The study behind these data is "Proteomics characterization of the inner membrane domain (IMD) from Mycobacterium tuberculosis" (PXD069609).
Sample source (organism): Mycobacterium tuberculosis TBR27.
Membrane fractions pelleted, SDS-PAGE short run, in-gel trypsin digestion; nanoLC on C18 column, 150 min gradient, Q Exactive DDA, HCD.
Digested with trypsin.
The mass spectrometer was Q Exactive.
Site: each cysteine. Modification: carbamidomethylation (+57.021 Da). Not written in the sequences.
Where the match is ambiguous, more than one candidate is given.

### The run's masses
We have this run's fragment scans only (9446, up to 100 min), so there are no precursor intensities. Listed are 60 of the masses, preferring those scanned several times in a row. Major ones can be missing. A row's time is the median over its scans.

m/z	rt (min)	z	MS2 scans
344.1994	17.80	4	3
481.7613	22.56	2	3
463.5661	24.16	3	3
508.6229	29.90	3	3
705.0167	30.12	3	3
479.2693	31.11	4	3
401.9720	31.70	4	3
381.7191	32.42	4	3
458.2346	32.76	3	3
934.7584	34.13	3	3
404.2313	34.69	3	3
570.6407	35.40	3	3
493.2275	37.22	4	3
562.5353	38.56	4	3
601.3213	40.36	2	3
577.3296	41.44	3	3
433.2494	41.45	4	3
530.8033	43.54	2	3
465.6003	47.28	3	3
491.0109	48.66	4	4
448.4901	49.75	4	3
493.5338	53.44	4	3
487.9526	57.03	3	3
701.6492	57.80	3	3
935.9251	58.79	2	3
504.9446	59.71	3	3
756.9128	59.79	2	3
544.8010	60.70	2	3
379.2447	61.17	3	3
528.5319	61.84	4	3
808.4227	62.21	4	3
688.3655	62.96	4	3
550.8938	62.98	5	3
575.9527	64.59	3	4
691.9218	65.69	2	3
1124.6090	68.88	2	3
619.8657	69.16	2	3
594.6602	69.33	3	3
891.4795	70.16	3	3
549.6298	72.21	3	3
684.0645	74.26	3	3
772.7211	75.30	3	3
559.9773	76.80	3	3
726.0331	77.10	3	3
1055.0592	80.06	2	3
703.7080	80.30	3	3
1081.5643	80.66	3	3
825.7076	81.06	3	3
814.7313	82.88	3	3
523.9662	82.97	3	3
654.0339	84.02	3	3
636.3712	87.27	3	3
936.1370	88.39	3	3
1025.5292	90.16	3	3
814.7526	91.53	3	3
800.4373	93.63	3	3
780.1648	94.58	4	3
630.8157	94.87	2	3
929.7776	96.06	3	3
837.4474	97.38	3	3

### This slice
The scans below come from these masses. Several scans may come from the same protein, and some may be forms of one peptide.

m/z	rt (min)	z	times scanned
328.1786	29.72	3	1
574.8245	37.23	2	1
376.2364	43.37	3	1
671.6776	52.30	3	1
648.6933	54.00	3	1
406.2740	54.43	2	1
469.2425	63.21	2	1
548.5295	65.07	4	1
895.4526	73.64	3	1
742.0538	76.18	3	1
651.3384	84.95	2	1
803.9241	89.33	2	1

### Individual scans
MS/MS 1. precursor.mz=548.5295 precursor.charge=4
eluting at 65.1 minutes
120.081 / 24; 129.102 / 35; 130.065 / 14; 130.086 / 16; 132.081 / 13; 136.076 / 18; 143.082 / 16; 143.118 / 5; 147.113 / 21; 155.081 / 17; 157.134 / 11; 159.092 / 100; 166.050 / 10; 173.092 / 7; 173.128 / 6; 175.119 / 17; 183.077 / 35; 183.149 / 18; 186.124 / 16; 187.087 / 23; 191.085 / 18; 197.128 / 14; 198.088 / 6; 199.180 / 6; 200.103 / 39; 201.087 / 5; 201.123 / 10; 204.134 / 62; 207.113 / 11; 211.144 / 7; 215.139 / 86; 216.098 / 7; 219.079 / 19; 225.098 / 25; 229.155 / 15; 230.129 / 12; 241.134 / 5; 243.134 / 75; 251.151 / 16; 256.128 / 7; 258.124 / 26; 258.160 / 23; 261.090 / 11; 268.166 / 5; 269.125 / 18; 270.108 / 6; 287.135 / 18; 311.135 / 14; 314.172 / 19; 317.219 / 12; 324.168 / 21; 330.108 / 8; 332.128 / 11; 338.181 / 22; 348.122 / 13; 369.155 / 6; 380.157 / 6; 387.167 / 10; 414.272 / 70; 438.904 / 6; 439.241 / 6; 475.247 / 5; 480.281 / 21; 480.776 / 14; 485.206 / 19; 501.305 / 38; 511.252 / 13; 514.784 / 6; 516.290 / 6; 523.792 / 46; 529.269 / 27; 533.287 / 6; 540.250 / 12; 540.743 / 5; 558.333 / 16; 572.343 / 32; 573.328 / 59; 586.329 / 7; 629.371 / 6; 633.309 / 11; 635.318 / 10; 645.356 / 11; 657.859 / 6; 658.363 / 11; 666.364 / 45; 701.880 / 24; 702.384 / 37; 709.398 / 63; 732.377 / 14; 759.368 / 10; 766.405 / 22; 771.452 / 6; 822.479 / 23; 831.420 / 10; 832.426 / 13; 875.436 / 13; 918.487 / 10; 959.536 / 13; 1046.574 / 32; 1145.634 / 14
Best candidate: LEAQSMEAWVSHLHASPLGK (0.99)
Assigned peaks: {"159.092": "imm(W)", "215.139": "a2", "243.134": "b2", "414.272": "y4", "709.398": "y7", "204.134": "y2", "573.328": "y11²⁺", "523.792": "y10²⁺", "666.364": "y12²⁺", "200.103": "int AQ", "501.305": "y5", "702.384": "y13²⁺ isotope", "129.102": "y1-H2O", "183.077": "int EA-H2O", "1046.574": "y10", "572.343": "y6", "529.269": "b5", "258.124": "int AW", "225.098": "int SH", "701.880": "y13²⁺", "822.479": "y8", "338.181": "int SHL", "766.405": "y14²⁺", "147.113": "y1", "480.281": "y9²⁺", "324.168": "int VSH", "314.172": "b3", "219.079": "int SM", "183.149": "int PL-CO", "191.085": "int SM-CO", "287.135": "int AQS", "269.125": "int AQS-H2O", "186.124": "y2-H2O", "130.086": "y1-NH3", "251.151": "y5²⁺", "480.776": "y9²⁺ isotope", "1145.634": "y11", "348.122": "int SME", "875.436": "y16²⁺", "959.536": "y9", "317.219": "y3", "230.129": "int AW-CO", "261.090": "int ME", "332.128": "int MEA", "387.167": "int EAW", "330.108": "int SME-H2O", "173.092": "int EA-CO", "211.144": "int PL", "256.128": "int ASP", "216.098": "int QS", "657.859": "y12-NH3²⁺", "198.088": "int QS-H2O", "514.784": "y10-H2O²⁺", "369.155": "int EAW-H2O", "201.087": "int EA", "475.247": "int SHLH", "268.166": "int PLG"}

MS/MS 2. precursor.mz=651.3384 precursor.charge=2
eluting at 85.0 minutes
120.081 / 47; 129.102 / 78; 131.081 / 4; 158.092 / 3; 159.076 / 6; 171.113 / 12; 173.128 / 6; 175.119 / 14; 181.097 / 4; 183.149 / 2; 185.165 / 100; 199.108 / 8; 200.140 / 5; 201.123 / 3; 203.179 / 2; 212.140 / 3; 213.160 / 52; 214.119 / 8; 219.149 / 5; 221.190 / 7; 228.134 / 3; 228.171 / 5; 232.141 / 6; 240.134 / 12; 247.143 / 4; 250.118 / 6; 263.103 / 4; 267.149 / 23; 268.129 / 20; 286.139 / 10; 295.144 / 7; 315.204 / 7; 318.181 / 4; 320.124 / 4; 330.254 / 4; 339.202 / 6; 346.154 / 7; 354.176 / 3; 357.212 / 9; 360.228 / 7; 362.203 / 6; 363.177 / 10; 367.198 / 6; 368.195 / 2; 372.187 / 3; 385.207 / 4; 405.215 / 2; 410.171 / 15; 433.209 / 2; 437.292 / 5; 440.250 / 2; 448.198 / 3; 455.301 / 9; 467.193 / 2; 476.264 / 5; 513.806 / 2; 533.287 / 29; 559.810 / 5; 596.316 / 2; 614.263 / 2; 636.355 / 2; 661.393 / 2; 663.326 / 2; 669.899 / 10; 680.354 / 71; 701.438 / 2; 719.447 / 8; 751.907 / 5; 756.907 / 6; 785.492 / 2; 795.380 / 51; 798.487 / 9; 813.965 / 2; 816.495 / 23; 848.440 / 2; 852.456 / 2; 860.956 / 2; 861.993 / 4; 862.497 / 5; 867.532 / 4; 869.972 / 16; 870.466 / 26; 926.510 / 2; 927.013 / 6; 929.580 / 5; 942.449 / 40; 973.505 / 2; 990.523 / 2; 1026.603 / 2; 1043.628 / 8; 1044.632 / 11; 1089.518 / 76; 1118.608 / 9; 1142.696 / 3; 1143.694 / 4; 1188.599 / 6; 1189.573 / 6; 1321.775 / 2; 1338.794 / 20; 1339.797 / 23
Best candidate: IVFFDFGIMGR (0.99)
Assigned peaks: {"185.165": "a2", "1089.518": "y9", "680.354": "y6", "213.160": "b2", "795.380": "y7", "120.081": "imm(F)", "942.449": "y8", "533.287": "y5", "267.149": "y5²⁺", "410.171": "int FFD", "175.119": "y1", "171.113": "int GI", "363.177": "y3", "360.228": "b3", "346.154": "y3-NH3", "295.144": "int FF", "232.141": "y2", "476.264": "y4", "219.149": "int VF-CO", "320.124": "int DFG", "263.103": "int FD", "318.181": "int FGI", "247.143": "int VF", "158.092": "y1-NH3", "433.209": "int DFGI", "663.326": "y6-NH3", "467.193": "int FDFG"}

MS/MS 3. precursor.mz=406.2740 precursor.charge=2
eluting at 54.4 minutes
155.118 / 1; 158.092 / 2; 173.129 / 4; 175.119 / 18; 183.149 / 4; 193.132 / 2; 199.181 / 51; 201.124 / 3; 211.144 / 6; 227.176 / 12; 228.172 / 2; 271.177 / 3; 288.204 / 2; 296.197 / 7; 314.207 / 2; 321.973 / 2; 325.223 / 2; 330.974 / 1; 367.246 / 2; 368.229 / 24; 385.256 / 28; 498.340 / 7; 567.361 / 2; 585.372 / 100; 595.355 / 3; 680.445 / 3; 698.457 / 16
Best candidate: LLSIPLR (0.99)
Assigned peaks: {"585.372": "y5", "199.181": "a2", "385.256": "y3", "368.229": "y3-NH3", "175.119": "y1", "698.457": "y6", "227.176": "b2", "296.197": "b3-H2O", "498.340": "y4", "211.144": "int IP", "183.149": "int IP-CO", "173.129": "int LS-CO", "680.445": "y6-H2O", "201.124": "int LS", "271.177": "y2-NH3", "314.207": "b3", "367.246": "y3-H2O", "158.092": "y1-NH3", "288.204": "y2", "567.361": "y5-H2O"}

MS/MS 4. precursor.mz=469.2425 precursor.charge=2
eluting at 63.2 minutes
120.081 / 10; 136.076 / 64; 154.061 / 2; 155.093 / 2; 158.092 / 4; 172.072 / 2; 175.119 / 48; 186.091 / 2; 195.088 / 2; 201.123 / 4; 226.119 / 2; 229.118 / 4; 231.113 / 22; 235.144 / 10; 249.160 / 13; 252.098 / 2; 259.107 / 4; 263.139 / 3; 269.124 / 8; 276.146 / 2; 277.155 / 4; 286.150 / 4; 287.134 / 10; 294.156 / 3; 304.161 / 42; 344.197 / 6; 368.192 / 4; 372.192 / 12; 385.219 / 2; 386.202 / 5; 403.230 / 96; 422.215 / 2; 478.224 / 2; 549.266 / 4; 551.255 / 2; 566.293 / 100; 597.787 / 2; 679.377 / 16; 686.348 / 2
Best candidate: (pyro)-QFLYVER (0.99)
Assigned peaks: {"566.293": "y4", "403.230": "y3", "136.076": "imm(Y)", "175.119": "y1", "304.161": "y2", "231.113": "a2", "679.377": "y5", "249.160": "int LY-CO", "372.192": "b3", "120.081": "imm(F)", "235.144": "int YV-CO", "287.134": "y2-NH3", "344.197": "a3", "386.202": "y3-NH3", "549.266": "y4-NH3", "229.118": "int VE", "259.107": "b2", "277.155": "int LY", "286.150": "y2-H2O", "201.123": "int VE-CO", "158.092": "y1-NH3", "263.139": "int YV", "385.219": "y3-H2O"}

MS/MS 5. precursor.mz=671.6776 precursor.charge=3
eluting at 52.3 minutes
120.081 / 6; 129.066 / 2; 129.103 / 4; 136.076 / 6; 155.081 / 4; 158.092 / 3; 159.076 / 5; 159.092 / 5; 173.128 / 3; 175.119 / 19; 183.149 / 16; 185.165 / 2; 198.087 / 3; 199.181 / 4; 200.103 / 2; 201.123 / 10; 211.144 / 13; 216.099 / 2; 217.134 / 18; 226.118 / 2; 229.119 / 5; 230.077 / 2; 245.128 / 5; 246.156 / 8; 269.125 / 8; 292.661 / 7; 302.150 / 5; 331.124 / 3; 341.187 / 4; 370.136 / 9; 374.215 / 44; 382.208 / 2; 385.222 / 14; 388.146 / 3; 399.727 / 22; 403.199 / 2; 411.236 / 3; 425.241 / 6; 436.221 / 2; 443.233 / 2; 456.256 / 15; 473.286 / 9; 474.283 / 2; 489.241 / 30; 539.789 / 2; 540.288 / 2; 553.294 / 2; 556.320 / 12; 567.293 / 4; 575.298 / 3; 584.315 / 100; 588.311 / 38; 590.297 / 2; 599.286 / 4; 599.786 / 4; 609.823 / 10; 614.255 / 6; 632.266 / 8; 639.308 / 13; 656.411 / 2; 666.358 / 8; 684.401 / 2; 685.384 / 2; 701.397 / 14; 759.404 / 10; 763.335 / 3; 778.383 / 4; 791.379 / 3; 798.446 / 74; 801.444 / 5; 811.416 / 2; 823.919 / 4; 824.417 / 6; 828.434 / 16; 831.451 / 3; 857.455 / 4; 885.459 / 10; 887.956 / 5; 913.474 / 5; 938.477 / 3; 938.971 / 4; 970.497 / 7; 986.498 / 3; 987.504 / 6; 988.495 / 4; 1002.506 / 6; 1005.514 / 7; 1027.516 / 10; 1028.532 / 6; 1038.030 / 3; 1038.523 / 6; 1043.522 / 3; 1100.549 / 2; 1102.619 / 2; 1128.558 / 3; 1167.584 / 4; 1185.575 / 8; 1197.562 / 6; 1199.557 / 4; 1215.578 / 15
Best candidate: RLDAQPFGTGGDPLVDGAAR (0.99)
Assigned peaks: {"584.315": "b5", "798.446": "y8", "374.215": "y4", "588.311": "y6", "489.241": "y5", "399.727": "y8²⁺", "175.119": "y1", "217.134": "int PF-CO", "183.149": "int PL-CO", "828.434": "b7", "456.256": "b4", "1215.578": "b12", "701.397": "y7", "385.222": "b3", "211.144": "int PL", "556.320": "a5", "885.459": "b8", "201.123": "int LD-CO", "1027.516": "y11", "246.156": "y2", "1185.575": "y13", "970.497": "y10", "292.661": "b5²⁺", "1197.562": "b12-H2O", "1028.532": "y11 isotope", "425.241": "int DPLV", "120.081": "imm(F)", "159.076": "int GT", "302.150": "int PFG", "913.474": "y9", "229.119": "int LD", "245.128": "int PF", "567.293": "b5-NH3", "341.187": "b6²⁺", "1167.584": "y13-H2O", "599.786": "b12-H2O²⁺ isotope", "857.455": "a8", "599.286": "b12-H2O²⁺", "331.124": "int TGGD", "158.092": "y1-NH3", "1128.558": "y12", "986.498": "b9", "198.087": "int GTG-H2O", "1043.522": "b10", "226.118": "int QP", "403.199": "int PFGT", "1100.549": "b11", "811.416": "b7-NH3", "216.099": "int GTG", "443.233": "b8²⁺", "553.294": "int PLVDGA", "200.103": "int AQ", "230.077": "int GGD", "129.066": "int GA"}

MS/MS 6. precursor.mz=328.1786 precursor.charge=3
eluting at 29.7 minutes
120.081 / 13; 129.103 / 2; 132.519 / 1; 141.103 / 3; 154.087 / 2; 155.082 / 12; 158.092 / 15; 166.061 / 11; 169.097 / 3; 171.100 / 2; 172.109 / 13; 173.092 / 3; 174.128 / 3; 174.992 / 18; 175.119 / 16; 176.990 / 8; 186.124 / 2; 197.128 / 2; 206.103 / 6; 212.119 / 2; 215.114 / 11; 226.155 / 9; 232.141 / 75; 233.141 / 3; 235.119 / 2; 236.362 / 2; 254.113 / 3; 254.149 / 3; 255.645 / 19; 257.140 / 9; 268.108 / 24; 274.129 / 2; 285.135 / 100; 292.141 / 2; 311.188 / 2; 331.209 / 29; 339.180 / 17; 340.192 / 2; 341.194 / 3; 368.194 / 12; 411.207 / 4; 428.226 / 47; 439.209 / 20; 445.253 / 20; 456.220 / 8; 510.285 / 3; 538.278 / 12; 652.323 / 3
Best candidate: FHPGVNVGR (0.99)
Assigned peaks: {"285.135": "b2", "232.141": "y2", "428.226": "y4-NH3", "331.209": "y3", "439.209": "b4", "445.253": "y4", "175.119": "y1", "158.092": "y1-NH3", "120.081": "imm(F)", "155.082": "int PG", "538.278": "b5", "368.194": "int PGVN", "215.114": "y2-NH3", "257.140": "a2", "254.149": "int PGV", "652.323": "b6", "233.141": "y2 isotope", "510.285": "a5", "235.119": "int HP", "292.141": "int HPG"}

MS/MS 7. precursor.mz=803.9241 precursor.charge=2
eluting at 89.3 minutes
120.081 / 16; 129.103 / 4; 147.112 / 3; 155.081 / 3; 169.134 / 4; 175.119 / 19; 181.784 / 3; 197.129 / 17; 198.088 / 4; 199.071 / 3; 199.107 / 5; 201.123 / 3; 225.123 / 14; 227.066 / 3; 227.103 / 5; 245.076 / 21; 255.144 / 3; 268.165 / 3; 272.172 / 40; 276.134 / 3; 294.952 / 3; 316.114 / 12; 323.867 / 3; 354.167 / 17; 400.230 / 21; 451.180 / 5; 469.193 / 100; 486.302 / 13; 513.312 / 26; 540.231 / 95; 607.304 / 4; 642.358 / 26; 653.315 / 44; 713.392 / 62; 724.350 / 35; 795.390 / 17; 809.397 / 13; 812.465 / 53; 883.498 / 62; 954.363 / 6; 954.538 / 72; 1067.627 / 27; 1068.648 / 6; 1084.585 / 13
Best candidate: (pyro)-QIEDALAAVAELQPR (0.99)
Assigned peaks: {"469.193": "b4", "540.231": "b5", "954.538": "y9", "713.392": "y6", "883.498": "y8", "812.465": "y7", "653.315": "b6", "272.172": "y2", "724.350": "b7", "1067.627": "y10", "642.358": "y5", "513.312": "y4", "400.230": "y3", "245.076": "int ED", "175.119": "y1", "795.390": "b8", "197.129": "a2", "354.167": "b3", "225.123": "b2", "316.114": "int EDA", "1068.648": "y10 isotope", "451.180": "b4-H2O", "255.144": "y2-NH3", "227.066": "int ED-H2O"}

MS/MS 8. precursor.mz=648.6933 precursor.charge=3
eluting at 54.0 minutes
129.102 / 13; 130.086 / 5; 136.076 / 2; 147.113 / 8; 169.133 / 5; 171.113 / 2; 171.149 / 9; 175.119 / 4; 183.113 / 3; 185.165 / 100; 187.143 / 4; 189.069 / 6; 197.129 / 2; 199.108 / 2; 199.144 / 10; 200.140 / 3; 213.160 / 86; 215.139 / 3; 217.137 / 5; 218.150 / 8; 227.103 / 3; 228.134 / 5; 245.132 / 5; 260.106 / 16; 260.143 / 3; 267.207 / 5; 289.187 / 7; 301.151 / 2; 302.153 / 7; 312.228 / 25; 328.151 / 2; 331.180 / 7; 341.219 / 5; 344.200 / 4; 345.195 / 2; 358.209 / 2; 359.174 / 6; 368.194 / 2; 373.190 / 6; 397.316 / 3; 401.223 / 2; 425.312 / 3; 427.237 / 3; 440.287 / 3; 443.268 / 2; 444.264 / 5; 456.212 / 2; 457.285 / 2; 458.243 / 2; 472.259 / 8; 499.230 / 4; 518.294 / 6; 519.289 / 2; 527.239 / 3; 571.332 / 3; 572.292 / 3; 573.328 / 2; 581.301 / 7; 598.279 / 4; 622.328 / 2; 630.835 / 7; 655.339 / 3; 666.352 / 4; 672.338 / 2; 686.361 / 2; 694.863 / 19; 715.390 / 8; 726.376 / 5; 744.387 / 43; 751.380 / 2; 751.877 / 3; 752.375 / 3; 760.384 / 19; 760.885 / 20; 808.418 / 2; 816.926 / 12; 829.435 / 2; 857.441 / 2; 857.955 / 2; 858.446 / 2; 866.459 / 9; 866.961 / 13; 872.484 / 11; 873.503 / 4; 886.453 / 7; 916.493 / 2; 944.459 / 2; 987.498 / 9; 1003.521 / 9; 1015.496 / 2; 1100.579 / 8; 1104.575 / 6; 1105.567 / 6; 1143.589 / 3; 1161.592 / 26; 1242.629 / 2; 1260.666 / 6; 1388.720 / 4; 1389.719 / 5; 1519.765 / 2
Best candidate: IVVLMGAVGTMKPETQAAK (0.99)
Assigned peaks: {"185.165": "a2", "213.160": "b2", "744.387": "y7", "1161.592": "y11", "312.228": "b3", "760.885": "y15²⁺ isotope", "760.384": "y15²⁺", "694.863": "y14²⁺", "260.106": "int MGA", "129.102": "y1-H2O", "866.961": "y17²⁺ isotope", "816.926": "y16²⁺", "872.484": "y8", "199.144": "int VV", "171.149": "int VV-CO", "1003.521": "y9", "866.459": "y17²⁺", "218.150": "y2", "147.113": "y1", "581.301": "y11²⁺", "289.187": "y3", "630.835": "y12²⁺", "302.153": "int LMG", "1260.666": "y12", "518.294": "y5", "359.174": "int MGAV", "1105.567": "y10 isotope", "373.190": "int LMGA", "1104.575": "y10", "189.069": "int MG", "1389.719": "y14 isotope", "217.137": "int LM-CO", "726.376": "y7-H2O", "228.134": "int GAV", "130.086": "y1-NH3", "245.132": "int LM", "666.352": "y13²⁺", "598.279": "int PETQAA", "1388.720": "y14", "344.200": "int VLM", "1143.589": "y11-H2O", "227.103": "int PE", "572.292": "y11-H2O²⁺", "527.239": "int PETQA", "752.375": "y15-NH3²⁺ isotope", "397.316": "a4", "751.877": "y15-NH3²⁺", "200.140": "y2-H2O", "260.143": "int MK", "425.312": "b4", "519.289": "y5 isotope", "458.243": "int TMKP", "751.380": "y15-H2O²⁺", "199.108": "int PE-CO", "456.212": "int PETQ", "171.113": "int AV", "401.223": "int VLMG", "328.151": "int PET", "808.418": "y16-NH3²⁺", "1519.765": "y15", "301.151": "int TQA", "443.268": "int VVLM"}

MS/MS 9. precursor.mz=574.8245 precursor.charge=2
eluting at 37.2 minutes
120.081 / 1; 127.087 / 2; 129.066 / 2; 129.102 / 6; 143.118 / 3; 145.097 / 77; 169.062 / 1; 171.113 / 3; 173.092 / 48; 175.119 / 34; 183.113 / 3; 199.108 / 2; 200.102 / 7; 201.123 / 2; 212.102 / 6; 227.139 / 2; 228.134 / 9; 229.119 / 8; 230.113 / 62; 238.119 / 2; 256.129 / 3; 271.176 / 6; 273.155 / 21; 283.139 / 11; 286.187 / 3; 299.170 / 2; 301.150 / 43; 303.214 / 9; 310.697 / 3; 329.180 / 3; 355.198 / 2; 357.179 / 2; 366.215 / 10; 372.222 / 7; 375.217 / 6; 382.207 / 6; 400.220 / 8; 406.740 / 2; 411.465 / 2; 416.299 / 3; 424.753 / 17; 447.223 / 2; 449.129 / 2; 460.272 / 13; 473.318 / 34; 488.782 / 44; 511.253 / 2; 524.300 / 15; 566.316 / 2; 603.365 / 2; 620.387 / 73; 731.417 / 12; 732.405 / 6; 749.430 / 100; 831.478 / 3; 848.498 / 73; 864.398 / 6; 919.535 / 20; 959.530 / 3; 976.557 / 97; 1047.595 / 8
Best candidate: TAGAVEFGIKR (0.99)
Assigned peaks: {"749.430": "y6", "976.557": "y9", "145.097": "a2", "620.387": "y5", "848.498": "y7", "230.113": "b3", "173.092": "b2", "488.782": "y9²⁺", "301.150": "b4", "175.119": "y1", "473.318": "y4", "273.155": "a4", "919.535": "y8", "424.753": "y7²⁺", "524.300": "y10²⁺", "460.272": "y8²⁺", "731.417": "y6-H2O", "283.139": "b4-H2O", "366.215": "y6-H2O²⁺", "303.214": "y2", "228.134": "int GAV", "1047.595": "y10", "400.220": "b5", "229.119": "int VE", "200.102": "int AGA", "372.222": "a5", "382.207": "b5-H2O", "375.217": "y6²⁺", "212.102": "b3-H2O", "732.405": "y6-NH3", "416.299": "y3", "310.697": "y5²⁺", "959.530": "y9-NH3", "171.113": "int AV", "831.478": "y7-NH3", "143.118": "int AV-CO", "286.187": "y2-NH3", "129.066": "int AG", "357.179": "int GAVE", "566.316": "p-NH3²⁺", "603.365": "y5-NH3", "299.170": "int AGAV", "511.253": "b6-H2O", "447.223": "int AVEF", "201.123": "int VE-CO", "120.081": "imm(F)"}

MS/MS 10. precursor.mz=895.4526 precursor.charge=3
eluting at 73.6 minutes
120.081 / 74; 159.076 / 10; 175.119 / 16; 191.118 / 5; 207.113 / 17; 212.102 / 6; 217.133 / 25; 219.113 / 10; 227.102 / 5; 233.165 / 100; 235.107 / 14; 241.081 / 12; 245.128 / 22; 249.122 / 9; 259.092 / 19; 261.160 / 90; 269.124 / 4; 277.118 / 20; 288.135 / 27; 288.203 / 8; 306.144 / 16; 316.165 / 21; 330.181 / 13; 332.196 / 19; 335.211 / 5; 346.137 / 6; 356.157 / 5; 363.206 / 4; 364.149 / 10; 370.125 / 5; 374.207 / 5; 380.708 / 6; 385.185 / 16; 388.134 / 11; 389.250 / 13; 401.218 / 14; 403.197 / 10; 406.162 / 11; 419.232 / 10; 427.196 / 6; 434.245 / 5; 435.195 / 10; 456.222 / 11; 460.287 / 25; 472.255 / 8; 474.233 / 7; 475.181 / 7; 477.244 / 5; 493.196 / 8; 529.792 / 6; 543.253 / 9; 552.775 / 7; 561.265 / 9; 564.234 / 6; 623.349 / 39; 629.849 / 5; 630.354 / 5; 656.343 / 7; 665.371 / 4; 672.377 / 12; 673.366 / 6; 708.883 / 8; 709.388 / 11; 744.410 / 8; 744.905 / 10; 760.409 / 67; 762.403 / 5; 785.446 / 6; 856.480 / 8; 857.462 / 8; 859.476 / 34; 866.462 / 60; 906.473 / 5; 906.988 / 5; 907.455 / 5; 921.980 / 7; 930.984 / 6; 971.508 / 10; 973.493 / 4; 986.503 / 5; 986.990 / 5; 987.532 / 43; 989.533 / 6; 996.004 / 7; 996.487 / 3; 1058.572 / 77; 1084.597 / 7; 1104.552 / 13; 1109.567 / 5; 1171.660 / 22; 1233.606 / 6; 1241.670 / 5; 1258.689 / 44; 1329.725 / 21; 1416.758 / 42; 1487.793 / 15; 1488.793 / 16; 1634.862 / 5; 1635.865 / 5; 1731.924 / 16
Best candidate: LFASFEEEPFASASIAQVHYATLR (0.99)
Assigned peaks: {"233.165": "a2", "261.160": "b2", "1058.572": "y9", "120.081": "imm(F)", "760.409": "y6", "866.462": "y16²⁺", "1258.689": "y11", "987.532": "y8", "1416.758": "y13", "623.349": "y5", "859.476": "y7", "288.135": "int FAS-H2O", "217.133": "int PF-CO", "460.287": "y4", "245.128": "int PF", "1171.660": "y10", "1329.725": "y12", "316.165": "int PFA", "277.118": "int FE", "259.092": "int EE", "332.196": "b3", "207.113": "int SF-CO", "175.119": "y1", "1731.924": "y16", "1488.793": "y14 isotope", "306.144": "int FAS", "1487.793": "y14", "235.107": "int SF", "401.218": "b4-H2O", "389.250": "y3", "241.081": "int EE-H2O", "406.162": "int FEE", "388.134": "int EEE", "709.388": "y13²⁺ isotope", "219.113": "int FA", "159.076": "int AS", "403.197": "int PFAS", "364.149": "int SFE", "419.232": "b4", "561.265": "int PFASAS", "249.122": "int FE-CO", "708.883": "y13²⁺", "857.462": "y16-H2O²⁺", "493.196": "int SFEE", "288.203": "y2", "921.980": "y17-H2O²⁺", "474.233": "int PFASA", "529.792": "y9²⁺", "380.708": "y6²⁺", "930.984": "y17²⁺", "346.137": "int SFE-H2O", "370.125": "int EEE-H2O", "630.354": "y11²⁺ isotope", "1635.865": "y15 isotope", "986.990": "y18-NH3²⁺", "227.102": "int EP", "629.849": "y11²⁺", "1241.670": "y11-NH3", "1634.862": "y15", "986.503": "y18-H2O²⁺", "191.118": "int FA-CO", "665.371": "y12²⁺"}

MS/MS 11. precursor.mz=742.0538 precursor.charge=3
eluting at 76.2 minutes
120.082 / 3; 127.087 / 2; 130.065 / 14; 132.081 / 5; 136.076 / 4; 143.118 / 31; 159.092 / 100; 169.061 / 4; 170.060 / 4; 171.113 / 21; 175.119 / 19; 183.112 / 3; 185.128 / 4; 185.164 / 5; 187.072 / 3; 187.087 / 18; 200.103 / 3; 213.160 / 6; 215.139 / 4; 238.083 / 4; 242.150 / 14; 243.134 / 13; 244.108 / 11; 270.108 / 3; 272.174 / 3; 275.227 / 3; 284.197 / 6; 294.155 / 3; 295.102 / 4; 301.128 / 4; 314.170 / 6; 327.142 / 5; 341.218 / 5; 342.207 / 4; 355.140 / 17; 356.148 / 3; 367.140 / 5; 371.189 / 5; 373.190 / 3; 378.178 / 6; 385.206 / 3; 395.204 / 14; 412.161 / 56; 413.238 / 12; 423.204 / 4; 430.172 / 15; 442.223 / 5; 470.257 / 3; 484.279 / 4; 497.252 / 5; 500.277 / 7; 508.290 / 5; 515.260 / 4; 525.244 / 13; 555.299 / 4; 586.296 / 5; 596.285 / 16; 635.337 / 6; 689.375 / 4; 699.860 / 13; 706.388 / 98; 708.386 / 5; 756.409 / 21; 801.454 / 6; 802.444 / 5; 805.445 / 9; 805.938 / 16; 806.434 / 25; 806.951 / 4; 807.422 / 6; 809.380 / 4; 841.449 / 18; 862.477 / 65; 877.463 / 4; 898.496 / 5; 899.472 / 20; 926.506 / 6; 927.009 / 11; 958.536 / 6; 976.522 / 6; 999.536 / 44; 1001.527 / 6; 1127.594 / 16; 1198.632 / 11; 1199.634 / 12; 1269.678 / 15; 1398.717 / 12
Best candidate: EGWGLAVIEAAQHGVPTIGYR (0.99)
Assigned peaks: {"159.092": "imm(W)", "706.388": "y6", "862.477": "y8", "412.161": "b4-H2O", "999.536": "y9", "143.118": "int GL-CO", "806.434": "y15²⁺ isotope", "756.409": "y14²⁺", "171.113": "int GL", "175.119": "y1", "841.449": "y16²⁺", "355.140": "b3-H2O", "1127.594": "y10", "596.285": "b6-H2O", "805.938": "y15²⁺", "1269.678": "y12", "430.172": "b4", "242.150": "int GLA", "395.204": "y3", "525.244": "b5-H2O", "699.860": "y13²⁺", "243.134": "int IE", "1199.634": "y11 isotope", "413.238": "int AVIE", "1398.717": "y13", "1198.632": "y11", "927.009": "y18²⁺ isotope", "244.108": "int GW", "500.277": "y9²⁺", "314.170": "int IEA", "635.337": "y12²⁺", "213.160": "int VI", "284.197": "int LAV", "378.178": "y3-NH3", "926.506": "y18²⁺", "341.218": "int GLAV", "185.164": "int VI-CO", "508.290": "y4", "136.076": "imm(Y)", "555.299": "y10-H2O²⁺", "169.061": "b2-H2O", "185.128": "int LA", "301.128": "int GWG", "215.139": "int TI", "342.207": "int VIE", "200.103": "int AQ", "385.206": "int IEAA", "356.148": "b3-H2O isotope", "294.155": "int HGV", "187.072": "b2"}

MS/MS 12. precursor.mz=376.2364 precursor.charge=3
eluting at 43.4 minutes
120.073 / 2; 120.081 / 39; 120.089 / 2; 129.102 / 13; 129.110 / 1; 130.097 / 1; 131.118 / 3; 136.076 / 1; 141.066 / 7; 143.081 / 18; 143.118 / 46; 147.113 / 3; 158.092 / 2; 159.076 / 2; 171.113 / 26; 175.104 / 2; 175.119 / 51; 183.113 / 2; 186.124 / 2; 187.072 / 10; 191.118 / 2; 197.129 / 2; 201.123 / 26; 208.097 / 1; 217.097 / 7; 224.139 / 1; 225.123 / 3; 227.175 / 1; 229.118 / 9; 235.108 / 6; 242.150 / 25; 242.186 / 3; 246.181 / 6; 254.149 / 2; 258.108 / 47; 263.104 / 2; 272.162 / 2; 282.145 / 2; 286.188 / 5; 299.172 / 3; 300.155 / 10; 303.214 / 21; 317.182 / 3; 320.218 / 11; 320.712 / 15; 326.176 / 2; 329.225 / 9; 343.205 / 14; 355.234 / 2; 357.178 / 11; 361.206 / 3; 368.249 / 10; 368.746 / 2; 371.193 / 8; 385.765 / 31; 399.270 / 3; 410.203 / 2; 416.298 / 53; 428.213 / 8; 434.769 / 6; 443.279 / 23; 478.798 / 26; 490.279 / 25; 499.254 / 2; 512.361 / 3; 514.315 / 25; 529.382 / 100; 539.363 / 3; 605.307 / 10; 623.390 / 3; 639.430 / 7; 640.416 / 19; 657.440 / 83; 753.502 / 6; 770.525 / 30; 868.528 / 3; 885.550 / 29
Best candidate: VAADLQILKR (0.99)
Assigned peaks: {"529.382": "y4", "657.440": "y5", "416.298": "y3", "175.119": "y1", "258.108": "int AAD", "143.118": "a2", "385.765": "y6²⁺", "770.525": "y6", "885.550": "y7", "478.798": "y8²⁺", "201.123": "int DL-CO", "171.113": "b2", "514.315": "y9²⁺", "242.150": "b3", "443.279": "y7²⁺", "303.214": "y2", "640.416": "y5-NH3", "143.081": "int AA", "320.712": "y5-NH3²⁺", "357.178": "b4", "300.155": "int ADL", "187.072": "int AD", "329.225": "y5²⁺", "229.118": "int DL", "428.213": "int ADLQ", "371.193": "int AADL", "434.769": "y7-NH3²⁺", "753.502": "y6-NH3", "286.188": "y2-NH3", "868.528": "y7-NH3", "399.270": "y3-NH3", "242.186": "int LK", "512.361": "y4-NH3", "159.076": "int AD-CO", "158.092": "y1-NH3", "355.234": "int LQI", "224.139": "b3-H2O", "227.175": "int IL", "129.110": "imm(R)"}

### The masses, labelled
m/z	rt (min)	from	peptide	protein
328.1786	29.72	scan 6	FHPGVNVGR	rpmA
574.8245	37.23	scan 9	TAGAVEFGIKR	rpmA
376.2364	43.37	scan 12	VAADLQILKR	Rv0647c
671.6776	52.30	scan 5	RLDAQPFGTGGDPLVDGAAR	Uncharacterized protein (A0A045H124)
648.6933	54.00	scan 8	IVVLMGAVGTMKPETQAAK	Rv0647c
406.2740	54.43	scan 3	LLSIPLR	Uncharacterized protein (A0A045H124)
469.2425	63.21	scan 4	(pyro)-QFLYVER	Rv0647c
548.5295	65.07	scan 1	LEAQSMEAWVSHLHASPLGK	Rv0647c
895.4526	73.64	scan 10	LFASFEEEPFASASIAQVHYATLR	Rv0647c
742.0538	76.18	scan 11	EGWGLAVIEAAQHGVPTIGYR	Glycosyltransferase (A0A654TDP0)
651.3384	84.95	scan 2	IVFFDFGIMGR	Rv0647c
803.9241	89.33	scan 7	(pyro)-QIEDALAAVAELQPR	Glycosyltransferase (A0A654TDP0)

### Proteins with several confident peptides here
- Scans 1, 2, 4, 8, 10 and 12: 6 peptides of Uncharacterized protein Rv0647c (Rv0647c, P9WQI1). These scans cover residues 159-182, 200-209, 244-263, 341-351, 379-397 and 444-450 of its 488 residues.
- Scans 3 and 5: 2 peptides of Uncharacterized protein (A4S10_01629, A0A045H124). These scans cover residues 36-62 of its 78 residues.
- Scans 6 and 9: 2 peptides of Large ribosomal subunit protein bL27 (rpmA, P9WHB3). These scans cover residues 45-53 and 63-73 of its 86 residues.
- Scans 7 and 11: 2 peptides of Glycosyltransferase (ERS007679_04049, A0A654TDP0). These scans cover residues 69-83 and 142-162 of its 240 residues.